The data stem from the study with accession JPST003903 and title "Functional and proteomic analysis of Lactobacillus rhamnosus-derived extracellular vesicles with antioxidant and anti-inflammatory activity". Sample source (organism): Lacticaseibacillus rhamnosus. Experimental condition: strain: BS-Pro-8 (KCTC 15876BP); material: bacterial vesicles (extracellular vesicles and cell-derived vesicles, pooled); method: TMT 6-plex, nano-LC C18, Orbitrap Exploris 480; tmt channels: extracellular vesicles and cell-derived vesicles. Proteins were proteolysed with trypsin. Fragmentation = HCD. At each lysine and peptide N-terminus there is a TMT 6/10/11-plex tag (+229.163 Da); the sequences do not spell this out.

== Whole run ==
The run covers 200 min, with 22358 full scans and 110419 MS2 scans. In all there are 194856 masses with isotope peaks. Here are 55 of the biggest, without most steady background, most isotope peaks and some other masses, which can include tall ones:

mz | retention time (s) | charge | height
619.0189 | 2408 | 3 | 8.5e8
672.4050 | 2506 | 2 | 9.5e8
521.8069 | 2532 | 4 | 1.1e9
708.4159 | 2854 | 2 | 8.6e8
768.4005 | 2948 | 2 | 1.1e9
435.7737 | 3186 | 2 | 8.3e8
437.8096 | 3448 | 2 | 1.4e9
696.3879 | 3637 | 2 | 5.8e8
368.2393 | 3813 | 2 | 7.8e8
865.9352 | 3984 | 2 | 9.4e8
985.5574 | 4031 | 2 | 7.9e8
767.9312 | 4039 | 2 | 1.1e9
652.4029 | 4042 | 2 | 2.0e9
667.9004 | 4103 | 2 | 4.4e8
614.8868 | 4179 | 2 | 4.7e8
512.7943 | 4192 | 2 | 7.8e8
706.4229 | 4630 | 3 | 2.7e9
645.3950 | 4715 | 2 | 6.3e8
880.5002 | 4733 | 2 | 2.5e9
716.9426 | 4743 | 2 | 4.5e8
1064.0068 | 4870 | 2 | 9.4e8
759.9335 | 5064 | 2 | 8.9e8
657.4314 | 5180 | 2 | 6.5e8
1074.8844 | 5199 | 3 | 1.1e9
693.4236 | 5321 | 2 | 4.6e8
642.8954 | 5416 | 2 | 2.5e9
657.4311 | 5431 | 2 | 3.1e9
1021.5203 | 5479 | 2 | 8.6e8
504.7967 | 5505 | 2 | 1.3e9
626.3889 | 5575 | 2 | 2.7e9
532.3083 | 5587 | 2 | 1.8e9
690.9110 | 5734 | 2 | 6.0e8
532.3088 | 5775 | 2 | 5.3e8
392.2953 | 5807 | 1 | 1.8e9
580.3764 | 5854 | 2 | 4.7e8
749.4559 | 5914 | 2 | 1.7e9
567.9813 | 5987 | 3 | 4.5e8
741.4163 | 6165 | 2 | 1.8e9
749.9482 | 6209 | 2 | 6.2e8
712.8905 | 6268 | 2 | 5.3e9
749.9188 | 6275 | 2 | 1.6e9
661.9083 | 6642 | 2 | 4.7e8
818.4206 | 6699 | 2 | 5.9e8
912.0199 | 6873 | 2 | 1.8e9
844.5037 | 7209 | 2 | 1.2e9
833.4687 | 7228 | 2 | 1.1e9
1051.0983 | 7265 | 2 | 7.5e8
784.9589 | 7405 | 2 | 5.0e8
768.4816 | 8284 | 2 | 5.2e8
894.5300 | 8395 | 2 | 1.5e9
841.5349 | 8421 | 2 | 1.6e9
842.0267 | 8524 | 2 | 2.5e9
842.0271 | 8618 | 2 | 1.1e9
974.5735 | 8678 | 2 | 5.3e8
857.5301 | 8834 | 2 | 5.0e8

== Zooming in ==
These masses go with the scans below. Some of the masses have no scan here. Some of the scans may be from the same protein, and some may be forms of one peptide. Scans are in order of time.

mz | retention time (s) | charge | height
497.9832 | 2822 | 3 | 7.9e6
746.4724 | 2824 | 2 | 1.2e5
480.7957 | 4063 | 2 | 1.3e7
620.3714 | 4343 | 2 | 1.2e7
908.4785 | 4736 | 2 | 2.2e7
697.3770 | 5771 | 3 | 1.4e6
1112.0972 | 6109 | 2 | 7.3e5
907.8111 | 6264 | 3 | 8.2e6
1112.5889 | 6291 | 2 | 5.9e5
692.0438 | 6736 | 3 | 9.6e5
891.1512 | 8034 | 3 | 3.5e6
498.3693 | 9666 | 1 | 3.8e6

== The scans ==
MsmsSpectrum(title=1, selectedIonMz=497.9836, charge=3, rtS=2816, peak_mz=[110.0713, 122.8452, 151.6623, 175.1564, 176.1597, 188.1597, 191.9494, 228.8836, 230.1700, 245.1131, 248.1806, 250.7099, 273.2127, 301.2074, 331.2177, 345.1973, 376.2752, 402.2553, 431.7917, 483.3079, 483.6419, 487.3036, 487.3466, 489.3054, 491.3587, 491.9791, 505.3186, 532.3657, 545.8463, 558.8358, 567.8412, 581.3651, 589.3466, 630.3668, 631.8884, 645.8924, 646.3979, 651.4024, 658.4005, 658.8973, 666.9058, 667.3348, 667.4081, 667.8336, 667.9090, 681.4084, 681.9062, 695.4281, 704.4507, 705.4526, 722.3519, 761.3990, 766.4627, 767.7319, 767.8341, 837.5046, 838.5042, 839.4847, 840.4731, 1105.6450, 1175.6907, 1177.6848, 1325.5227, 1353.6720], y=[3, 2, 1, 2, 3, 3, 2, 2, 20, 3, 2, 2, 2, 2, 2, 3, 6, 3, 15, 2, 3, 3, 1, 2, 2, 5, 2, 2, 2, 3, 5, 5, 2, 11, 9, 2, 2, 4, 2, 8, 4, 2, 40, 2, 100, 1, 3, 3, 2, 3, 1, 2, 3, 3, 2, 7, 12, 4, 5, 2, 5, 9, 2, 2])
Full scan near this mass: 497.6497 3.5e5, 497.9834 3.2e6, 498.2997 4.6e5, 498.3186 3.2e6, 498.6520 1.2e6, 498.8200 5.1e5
Ions assigned:
376.2752  y1 +K
505.3186  y2 +E
431.7917  y3++ +K
489.3054  y4++ +D
545.8463  y5++ +L
581.3651  y6++ +A
331.2177  b1 +T
402.2553  b2 +A
630.3668  b4 +LD
558.8358  b6++ +KE
487.3036  y2-H2O
487.3466  a3
491.9791  p-H2O+++
230.1700  cleaved tag
Candidate peptides:
1. TALDKEK - 0.99
Protein: Leucine--tRNA ligase (leuS, A0A508YUM4)

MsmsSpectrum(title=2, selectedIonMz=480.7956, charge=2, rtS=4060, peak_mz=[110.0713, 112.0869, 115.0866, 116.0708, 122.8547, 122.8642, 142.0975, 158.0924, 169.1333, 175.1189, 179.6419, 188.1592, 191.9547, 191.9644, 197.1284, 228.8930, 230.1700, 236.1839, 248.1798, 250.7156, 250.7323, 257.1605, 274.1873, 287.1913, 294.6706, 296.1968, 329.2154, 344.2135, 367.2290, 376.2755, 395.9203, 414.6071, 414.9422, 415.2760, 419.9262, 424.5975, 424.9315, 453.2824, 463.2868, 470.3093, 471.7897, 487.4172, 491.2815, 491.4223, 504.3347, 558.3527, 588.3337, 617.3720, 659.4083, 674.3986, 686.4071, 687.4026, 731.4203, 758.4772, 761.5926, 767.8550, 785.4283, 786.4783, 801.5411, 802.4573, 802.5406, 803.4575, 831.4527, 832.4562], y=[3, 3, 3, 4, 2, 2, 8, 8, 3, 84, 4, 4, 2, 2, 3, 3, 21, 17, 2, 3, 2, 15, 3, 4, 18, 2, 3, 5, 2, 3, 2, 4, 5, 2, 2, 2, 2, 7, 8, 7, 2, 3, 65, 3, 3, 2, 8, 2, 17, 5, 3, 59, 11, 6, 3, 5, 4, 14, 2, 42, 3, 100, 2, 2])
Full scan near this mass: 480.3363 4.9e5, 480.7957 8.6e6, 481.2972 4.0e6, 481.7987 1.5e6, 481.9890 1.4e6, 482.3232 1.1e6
Ions assigned:
175.1189  y1 +R
274.1873  y2 +V
470.3093  y4 +PV
617.3720  y5 +F
674.3986  y6 +G
287.1913  b1 +G
344.2135  b2 +G
491.2815  b3 +F
588.3337  b4 +P
687.4026  b5 +V
786.4783  b6 +V
158.0924  y1-NH3
257.1605  y2-NH3
453.2824  y4-NH3
463.2868  a3
659.4083  a5
758.4772  a6
471.7897  p-H2O++
169.1333  PV-CO internal
197.1284  PV internal
296.1968  PVV internal
112.0869  immonium R-NH3
230.1700  cleaved tag
Candidate peptides:
1. GGFPVVR - 0.99
Protein: Leucine--tRNA ligase (leuS, A0A508YUM4)

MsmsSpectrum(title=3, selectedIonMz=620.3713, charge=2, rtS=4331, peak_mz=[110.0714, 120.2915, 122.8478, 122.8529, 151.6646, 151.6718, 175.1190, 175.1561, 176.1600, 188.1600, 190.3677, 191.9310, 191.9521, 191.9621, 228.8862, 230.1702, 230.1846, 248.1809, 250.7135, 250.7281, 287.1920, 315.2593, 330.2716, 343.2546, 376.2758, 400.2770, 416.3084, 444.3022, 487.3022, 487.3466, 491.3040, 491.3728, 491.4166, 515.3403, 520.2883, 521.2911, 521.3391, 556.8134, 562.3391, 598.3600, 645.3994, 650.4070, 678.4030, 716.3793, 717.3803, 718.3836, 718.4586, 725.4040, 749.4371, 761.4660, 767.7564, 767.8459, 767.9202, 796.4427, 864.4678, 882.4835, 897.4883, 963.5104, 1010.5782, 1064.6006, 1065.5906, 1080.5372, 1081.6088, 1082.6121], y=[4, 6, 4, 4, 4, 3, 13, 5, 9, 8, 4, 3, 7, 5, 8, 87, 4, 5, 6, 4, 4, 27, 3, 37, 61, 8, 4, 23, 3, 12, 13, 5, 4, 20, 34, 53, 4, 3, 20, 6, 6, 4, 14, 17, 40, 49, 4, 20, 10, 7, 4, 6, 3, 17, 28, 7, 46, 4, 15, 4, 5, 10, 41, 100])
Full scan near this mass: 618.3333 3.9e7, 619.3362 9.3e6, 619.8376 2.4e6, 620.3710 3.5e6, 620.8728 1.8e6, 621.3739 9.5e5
Ions assigned:
376.2758  y1 +K
491.3040  y2 +D
562.3391  y3 +A
725.4040  y4 +Y
796.4427  y5 +A
897.4883  y6 +T
343.2546  b1 +I
444.3022  b2 +T
515.3403  b3 +A
678.4030  b4 +Y
749.4371  b5 +A
864.4678  b6 +D
315.2593  a1
416.3084  a2
487.3466  a3
650.4070  a4
230.1702  cleaved tag
Candidate peptides:
1. ITAYADK - 0.99
Protein: Leucine--tRNA ligase (leuS, A0A508YUM4)

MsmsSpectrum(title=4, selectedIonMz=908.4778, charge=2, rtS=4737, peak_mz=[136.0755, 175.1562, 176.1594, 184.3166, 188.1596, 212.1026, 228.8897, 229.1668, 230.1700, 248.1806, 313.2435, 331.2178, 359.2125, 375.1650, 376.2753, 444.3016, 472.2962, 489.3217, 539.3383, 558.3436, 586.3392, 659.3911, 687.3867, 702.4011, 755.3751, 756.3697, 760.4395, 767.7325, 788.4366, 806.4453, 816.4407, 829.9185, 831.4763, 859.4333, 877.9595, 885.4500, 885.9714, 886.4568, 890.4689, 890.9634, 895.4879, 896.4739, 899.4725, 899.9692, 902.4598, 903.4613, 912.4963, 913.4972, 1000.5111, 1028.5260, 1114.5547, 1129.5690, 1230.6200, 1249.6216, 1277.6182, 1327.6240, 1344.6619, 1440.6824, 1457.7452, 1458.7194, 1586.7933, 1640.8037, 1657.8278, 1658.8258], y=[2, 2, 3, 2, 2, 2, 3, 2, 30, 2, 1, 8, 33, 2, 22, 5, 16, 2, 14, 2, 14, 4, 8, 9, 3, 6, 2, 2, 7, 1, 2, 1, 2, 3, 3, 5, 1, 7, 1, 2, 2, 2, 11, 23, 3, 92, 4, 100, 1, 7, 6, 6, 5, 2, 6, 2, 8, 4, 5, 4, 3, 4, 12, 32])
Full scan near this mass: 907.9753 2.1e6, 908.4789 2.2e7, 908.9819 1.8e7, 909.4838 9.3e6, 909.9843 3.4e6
Ions assigned:
376.2753  y1 +K
539.3383  y2 +Y
702.4011  y3 +Y
816.4407  y4 +N
913.4972  y5 +P
1028.5260  y6 +D
1129.5690  y7 +T
1230.6200  y8 +T
1344.6619  y9 +N
1457.7452  y10 +I
359.2125  b1 +E
472.2962  b2 +I
586.3392  b3 +N
687.3867  b4 +T
788.4366  b5 +T
903.4613  b6 +D
1000.5111  b7 +P
1114.5547  b8 +N
1277.6182  b9 +Y
1440.6824  b10 +Y
896.4739  y5-NH3
1327.6240  y9-NH3
885.4500  b6-H2O
331.2178  a1
444.3016  a2
558.3436  a3
659.3911  a4
760.4395  a5
1249.6216  a9
899.4725  p-H2O++
899.9692  p-NH3++
212.1026  PN internal
375.1650  PNY internal
136.0755  immonium Y
230.1700  cleaved tag
Candidate peptides:
1. EINTTDPNYYK - 0.99
Protein: Leucine--tRNA ligase (leuS, A0A508YUM4)

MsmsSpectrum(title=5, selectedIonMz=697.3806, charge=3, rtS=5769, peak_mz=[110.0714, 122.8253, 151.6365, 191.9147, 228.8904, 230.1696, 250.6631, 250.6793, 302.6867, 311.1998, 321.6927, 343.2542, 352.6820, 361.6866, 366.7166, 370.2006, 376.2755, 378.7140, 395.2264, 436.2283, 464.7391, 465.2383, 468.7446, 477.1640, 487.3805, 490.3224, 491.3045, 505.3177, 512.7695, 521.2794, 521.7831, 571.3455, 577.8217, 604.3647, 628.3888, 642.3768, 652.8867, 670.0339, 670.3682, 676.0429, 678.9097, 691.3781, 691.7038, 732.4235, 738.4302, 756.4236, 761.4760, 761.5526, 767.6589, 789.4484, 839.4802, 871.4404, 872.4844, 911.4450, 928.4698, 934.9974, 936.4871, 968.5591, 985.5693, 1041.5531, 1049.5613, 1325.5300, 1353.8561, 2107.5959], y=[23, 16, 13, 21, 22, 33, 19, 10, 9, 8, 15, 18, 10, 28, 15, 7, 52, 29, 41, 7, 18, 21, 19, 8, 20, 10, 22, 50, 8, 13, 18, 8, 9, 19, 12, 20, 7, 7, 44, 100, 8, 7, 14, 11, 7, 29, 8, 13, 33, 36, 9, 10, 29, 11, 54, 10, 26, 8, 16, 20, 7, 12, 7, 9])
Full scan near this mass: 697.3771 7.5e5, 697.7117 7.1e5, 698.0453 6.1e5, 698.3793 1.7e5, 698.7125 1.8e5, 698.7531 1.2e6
Ions assigned:
376.2755  y1 +K
505.3177  y2 +E
642.3768  y3 +H
321.6927  y3++
756.4236  y4 +N
378.7140  y4++
871.4404  y5 +D
436.2283  y5++
928.4698  y6 +G
464.7391  y6++
1041.5531  y7 +L
521.2794  y7++
577.8217  y8++ +I
343.2542  b1 +L
490.3224  b2 +F
604.3647  b3 +N
732.4235  b4 +Q
789.4484  b5 +G
936.4871  b6 +M[Oxidation]
1049.5613  b7 +I
370.2006  y4-NH3++
911.4450  y6-NH3
512.7695  y7-NH3++
872.4844  b6-CH4SO
985.5693  b7-CH4SO
676.0429  p-CH4SO+++
691.3781  p-H2O+++
691.7038  p-NH3+++
110.0714  immonium H
230.1696  cleaved tag
465.2383  y6++ 13C
Candidate peptides:
1. LFNQGM[Oxidation]ILGDNHEK - 0.90
Protein: Leucine--tRNA ligase (leuS, A0A508YUM4)

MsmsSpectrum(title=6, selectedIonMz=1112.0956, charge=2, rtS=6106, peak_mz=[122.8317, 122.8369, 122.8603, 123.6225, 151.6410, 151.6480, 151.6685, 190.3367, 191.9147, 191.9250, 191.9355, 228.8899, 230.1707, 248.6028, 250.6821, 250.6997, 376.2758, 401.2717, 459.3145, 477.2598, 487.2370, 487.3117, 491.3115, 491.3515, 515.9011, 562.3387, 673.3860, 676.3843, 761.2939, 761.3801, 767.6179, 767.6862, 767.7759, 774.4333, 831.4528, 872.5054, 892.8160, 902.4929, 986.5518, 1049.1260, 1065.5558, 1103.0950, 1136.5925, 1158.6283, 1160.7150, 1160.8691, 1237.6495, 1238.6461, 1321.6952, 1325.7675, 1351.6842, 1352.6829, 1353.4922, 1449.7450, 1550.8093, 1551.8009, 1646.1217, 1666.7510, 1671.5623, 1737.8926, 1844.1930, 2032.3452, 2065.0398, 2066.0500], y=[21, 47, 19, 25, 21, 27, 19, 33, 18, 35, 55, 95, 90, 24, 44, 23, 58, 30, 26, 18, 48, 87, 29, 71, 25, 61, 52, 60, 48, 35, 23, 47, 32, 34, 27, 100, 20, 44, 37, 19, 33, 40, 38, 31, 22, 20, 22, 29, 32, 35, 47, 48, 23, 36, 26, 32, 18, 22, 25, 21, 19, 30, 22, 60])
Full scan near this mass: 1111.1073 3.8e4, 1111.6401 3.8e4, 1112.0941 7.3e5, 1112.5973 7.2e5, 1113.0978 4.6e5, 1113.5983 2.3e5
Ions assigned:
376.2758  y1 +K
562.3387  y3 +GE
676.3843  y4 +N
872.5054  y6 +PV
986.5518  y7 +N
1158.6283  y9 +AT
1321.6952  y10 +Y
1449.7450  y12 +GA
1550.8093  y13 +T
487.3117  b3 +TGV
673.3860  b4 +W
774.4333  b5 +T
831.4528  b6 +G
902.4929  b7 +A
1065.5558  b8 +Y
1136.5925  b9 +A
1237.6495  b10 +T
1351.6842  b11 +N
459.3145  a3
1103.0950  p-H2O++
230.1707  cleaved tag
1238.6461  b10 13C
1352.6829  b11 13C
1551.8009  y13 13C
Candidate peptides:
1. TGVWTGAYATNPVNGEK - 0.99
Protein: Leucine--tRNA ligase (leuS, A0A508YUM4)

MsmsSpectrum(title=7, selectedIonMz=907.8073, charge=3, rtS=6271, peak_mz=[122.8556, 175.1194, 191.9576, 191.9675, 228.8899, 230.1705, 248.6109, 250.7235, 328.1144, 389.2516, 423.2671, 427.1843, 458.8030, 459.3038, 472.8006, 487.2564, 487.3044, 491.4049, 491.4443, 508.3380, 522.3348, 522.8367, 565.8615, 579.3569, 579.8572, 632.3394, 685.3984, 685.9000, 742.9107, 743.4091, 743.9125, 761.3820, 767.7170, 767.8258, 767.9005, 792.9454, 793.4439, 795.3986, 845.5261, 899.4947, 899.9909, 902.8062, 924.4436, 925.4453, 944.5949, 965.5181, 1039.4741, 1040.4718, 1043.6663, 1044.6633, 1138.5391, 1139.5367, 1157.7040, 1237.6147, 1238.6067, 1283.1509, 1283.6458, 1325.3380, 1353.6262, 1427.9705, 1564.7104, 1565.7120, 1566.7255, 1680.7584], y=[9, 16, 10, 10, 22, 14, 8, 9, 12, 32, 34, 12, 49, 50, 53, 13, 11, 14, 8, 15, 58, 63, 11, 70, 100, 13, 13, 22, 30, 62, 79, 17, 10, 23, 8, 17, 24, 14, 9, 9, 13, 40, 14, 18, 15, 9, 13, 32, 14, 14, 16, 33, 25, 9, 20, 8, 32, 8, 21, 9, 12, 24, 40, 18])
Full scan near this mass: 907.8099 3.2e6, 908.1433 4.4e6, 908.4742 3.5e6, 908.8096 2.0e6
Ions assigned:
175.1194  y1 +R
389.2516  y3 +TL
632.3394  y6 +GAD
795.3986  y7 +Y
924.4436  y8 +E
1039.4741  y9 +D
1138.5391  y10 +V
1237.6147  y11 +V
1564.7104  y14 +PDD
845.5261  b4
423.2671  b4++
944.5949  b5 +V
472.8006  b5++
1043.6663  b6 +V
522.3348  b6++
1157.7040  b7 +N
579.3569  b7++
685.3984  b9++ +PD
742.9107  b10++ +D
899.4947  b13++ +VVD
487.2564  y4-NH3
328.1144  PDD internal
427.1843  PDDV internal
230.1705  cleaved tag
522.8367  b6++ 13C
579.8572  b7++ 13C
899.9909  b13++ 13C
1044.6633  b6 13C
Candidate peptides:
1. SKGNVVNPDDVVDEYGADTLR - 0.99
Protein: Leucine--tRNA ligase (leuS, A0A508YUM4)

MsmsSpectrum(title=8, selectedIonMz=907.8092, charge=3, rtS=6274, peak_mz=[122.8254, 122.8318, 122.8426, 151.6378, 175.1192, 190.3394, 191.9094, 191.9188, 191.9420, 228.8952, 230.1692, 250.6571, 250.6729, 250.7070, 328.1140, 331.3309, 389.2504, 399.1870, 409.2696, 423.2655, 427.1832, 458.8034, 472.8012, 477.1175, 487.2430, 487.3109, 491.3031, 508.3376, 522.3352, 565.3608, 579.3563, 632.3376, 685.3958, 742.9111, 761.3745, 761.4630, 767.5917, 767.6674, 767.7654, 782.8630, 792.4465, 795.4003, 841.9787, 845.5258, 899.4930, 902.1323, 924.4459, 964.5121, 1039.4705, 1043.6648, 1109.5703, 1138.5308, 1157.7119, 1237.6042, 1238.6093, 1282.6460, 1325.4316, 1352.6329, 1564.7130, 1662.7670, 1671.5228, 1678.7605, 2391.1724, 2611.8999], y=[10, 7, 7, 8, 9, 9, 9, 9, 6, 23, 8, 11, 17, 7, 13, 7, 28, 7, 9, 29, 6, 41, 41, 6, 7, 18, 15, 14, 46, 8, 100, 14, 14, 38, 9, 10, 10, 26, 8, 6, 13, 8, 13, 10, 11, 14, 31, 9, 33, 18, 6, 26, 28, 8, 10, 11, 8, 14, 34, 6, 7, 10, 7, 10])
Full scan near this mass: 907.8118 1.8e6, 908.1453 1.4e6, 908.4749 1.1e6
The same precursor as scan 7 and at about the same time. The peaks in common include scan 7's y3, y6, y7, y8, y9, y10, y11 and y14.
Ions assigned:
175.1192  y1 +R
389.2504  y3 +TL
632.3376  y6 +GAD
795.4003  y7 +Y
924.4459  y8 +E
1039.4705  y9 +D
1138.5308  y10 +V
1237.6042  y11 +V
1352.6329  y12 +D
1564.7130  y14 +PD
782.8630  y14++
1678.7605  y15 +N
845.5258  b4
423.2655  b4++
472.8012  b5++ +V
1043.6648  b6 +V
522.3352  b6++
1157.7119  b7 +N
579.3563  b7++
685.3958  b9++ +PD
742.9111  b10++ +D
792.4465  b11++ +V
841.9787  b12++ +V
899.4930  b13++ +D
1109.5703  b17++
902.1323  p-NH3+++
328.1140  PDD internal
427.1832  PDDV internal
230.1692  cleaved tag
1238.6093  y11 13C
Candidate peptides:
1. SKGNVVNPDDVVDEYGADTLR - 0.99
Protein: Leucine--tRNA ligase (leuS, A0A508YUM4)

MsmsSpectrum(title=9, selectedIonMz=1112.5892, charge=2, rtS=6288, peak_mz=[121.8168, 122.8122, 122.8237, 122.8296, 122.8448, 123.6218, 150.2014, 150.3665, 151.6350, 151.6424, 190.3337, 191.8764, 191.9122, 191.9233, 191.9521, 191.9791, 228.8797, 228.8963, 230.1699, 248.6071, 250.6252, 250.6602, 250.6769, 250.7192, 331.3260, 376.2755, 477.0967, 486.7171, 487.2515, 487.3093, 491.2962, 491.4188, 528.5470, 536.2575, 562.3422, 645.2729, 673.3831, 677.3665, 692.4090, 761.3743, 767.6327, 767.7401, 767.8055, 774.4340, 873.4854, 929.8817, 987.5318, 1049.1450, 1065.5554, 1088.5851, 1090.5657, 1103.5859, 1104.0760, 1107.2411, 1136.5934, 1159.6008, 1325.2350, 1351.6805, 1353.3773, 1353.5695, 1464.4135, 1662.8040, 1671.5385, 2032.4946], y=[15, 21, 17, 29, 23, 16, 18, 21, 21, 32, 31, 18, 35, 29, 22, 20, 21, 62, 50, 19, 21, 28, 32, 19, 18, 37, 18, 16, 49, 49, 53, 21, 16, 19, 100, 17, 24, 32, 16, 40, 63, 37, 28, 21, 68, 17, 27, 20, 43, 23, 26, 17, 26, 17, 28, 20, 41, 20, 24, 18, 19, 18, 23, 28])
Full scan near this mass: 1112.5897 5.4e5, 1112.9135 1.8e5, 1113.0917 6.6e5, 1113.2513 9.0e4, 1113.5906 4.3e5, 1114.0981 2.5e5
Compared with scan 6, this peptide measures about 0.99 Da heavier. Shared peaks include that scan's b3, b4, b5, b8, b9, b11, y1 and y3. Shifted by that mass: that scan's y4 to 677.3665, y6 to 873.4854, y7 to 987.5318, y9 to 1159.6008.
Ions assigned:
376.2755  y1 +K
562.3422  y3 +GE
677.3665  y4 +N[Deamidated]
873.4854  y6 +PV
987.5318  y7 +N
1088.5851  y8 +T
1159.6008  y9 +A
487.3093  b3 +TGV
673.3831  b4 +W
774.4340  b5 +T
1065.5554  b8 +GAY
1136.5934  b9 +A
1351.6805  b11 +TN
1103.5859  p-H2O++
1104.0760  p-NH3++
230.1699  cleaved tag
Candidate peptides:
1. TGVWTGAYATNPVN[Deamidated]GEK - 0.99
Protein: Leucine--tRNA ligase (leuS, A0A508YUM4)

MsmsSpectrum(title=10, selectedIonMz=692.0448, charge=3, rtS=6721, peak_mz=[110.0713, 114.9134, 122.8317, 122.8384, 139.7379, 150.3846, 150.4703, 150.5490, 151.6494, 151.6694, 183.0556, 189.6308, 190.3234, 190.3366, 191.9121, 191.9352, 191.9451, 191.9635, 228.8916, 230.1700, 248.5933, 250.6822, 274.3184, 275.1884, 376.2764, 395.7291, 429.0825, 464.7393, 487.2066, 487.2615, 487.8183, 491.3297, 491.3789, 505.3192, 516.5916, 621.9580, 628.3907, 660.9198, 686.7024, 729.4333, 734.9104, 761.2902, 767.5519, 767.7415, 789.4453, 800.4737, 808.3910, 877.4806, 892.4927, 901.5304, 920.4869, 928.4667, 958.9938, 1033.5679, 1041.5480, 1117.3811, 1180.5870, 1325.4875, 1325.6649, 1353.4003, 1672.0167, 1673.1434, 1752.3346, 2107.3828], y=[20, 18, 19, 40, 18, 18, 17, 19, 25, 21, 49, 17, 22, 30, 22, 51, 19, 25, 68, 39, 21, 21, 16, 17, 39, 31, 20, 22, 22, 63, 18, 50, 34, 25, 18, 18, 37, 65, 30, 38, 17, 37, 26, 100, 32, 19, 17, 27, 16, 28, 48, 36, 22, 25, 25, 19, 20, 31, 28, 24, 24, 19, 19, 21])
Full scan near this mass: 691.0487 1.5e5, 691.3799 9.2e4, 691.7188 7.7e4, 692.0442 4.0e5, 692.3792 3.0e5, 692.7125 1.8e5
Compared with scan 5, the neutral mass is about 16.01 Da lighter. The peaks in common include scan 5's b5, y1, y2, y6, y6++ and y7. Moved by the same mass: that scan's b6 to 920.4869, b7 to 1033.5679.
Ions assigned:
376.2764  y1 +K
505.3192  y2 +E
928.4667  y6
464.7393  y6++
1041.5480  y7 +L
789.4453  b5
920.4869  b6 +M
1033.5679  b7 +I
1325.6649  y10-NH3
892.4927  a6
110.0713  immonium H
230.1700  cleaved tag
Candidate peptides:
1. LFNQGMILGDNHEK - 0.90
Protein: Leucine--tRNA ligase (leuS, A0A508YUM4)

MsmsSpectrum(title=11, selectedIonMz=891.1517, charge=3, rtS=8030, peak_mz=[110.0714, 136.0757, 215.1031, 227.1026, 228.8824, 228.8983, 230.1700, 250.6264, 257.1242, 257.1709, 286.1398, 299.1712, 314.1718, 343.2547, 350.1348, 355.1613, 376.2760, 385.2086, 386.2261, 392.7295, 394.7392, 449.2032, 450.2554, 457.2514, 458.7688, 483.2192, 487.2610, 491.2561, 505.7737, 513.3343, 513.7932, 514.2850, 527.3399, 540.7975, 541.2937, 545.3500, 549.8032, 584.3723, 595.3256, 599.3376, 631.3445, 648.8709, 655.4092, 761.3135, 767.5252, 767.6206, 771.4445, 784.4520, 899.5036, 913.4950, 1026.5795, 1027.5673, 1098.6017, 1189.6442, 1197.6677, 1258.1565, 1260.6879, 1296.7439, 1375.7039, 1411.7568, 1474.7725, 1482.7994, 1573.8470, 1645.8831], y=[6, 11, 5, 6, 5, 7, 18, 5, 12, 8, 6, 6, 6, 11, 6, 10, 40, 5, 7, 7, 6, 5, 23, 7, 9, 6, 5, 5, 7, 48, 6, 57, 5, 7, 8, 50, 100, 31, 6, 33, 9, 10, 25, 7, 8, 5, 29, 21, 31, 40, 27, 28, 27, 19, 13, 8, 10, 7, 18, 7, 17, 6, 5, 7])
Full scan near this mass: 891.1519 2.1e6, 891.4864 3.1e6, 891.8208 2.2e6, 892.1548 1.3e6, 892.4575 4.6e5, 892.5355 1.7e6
Ions assigned:
376.2760  y1 +K
513.3343  y2 +H
257.1709  y2++
584.3723  y3 +A
655.4092  y4 +A
784.4520  y5 +E
392.7295  y5++
913.4950  y6 +E
457.2514  y6++
1026.5795  y7 +I
513.7932  y7++
1189.6442  y8 +Y
595.3256  y8++
1260.6879  y9 +A
1375.7039  y10 +D
1474.7725  y11 +V
1573.8470  y12 +V
343.2547  b1 +I
545.3500  b3 +TT
771.4445  b5 +PE
899.5036  b6 +Q
1027.5673  b7 +Q
1098.6017  b8 +A
1197.6677  b9 +V
1296.7439  b10 +V
1411.7568  b11 +D
1482.7994  b12 +A
527.3399  b3-H2O
215.1031  VD internal
227.1026  PE internal
257.1242  QQ internal
286.1398  VDA internal
299.1712  QAV internal
314.1718  VVD internal
350.1348  DAY internal
355.1613  PEQ internal
385.2086  AVVD internal
449.2032  VDAY internal
483.2192  PEQQ internal
110.0714  immonium H
136.0757  immonium Y
230.1700  cleaved tag
Candidate peptides:
1. ITTPEQQAVVDAYIEEAAHK - 0.99
Protein: Leucine--tRNA ligase (leuS, A0A508YUM4)

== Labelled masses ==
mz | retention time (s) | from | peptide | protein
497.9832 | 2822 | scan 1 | TALDKEK | leuS
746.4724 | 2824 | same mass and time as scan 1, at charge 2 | TALDKEK | leuS
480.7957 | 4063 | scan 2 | GGFPVVR | leuS
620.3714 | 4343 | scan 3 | ITAYADK | leuS
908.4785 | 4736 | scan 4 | EINTTDPNYYK | leuS
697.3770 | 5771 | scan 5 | LFNQGM[Oxidation]ILGDNHEK | leuS
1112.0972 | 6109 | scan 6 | TGVWTGAYATNPVNGEK | leuS
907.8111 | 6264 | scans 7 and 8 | SKGNVVNPDDVVDEYGADTLR | leuS
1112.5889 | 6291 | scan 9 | TGVWTGAYATNPVN[Deamidated]GEK | leuS
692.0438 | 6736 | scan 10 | LFNQGMILGDNHEK | leuS
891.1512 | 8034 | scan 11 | ITTPEQQAVVDAYIEEAAHK | leuS
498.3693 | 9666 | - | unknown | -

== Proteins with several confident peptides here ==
- Scans 1, 2, 3, 4, 5, 6, 7, 8, 9, 10 and 11: 8 peptides of Leucine--tRNA ligase (leuS, A0A508YUM4). These scans cover residues 123-133, 178-184, 194-200, 269-288, 294-317, 562-575 and 579-599 of its 803 residues.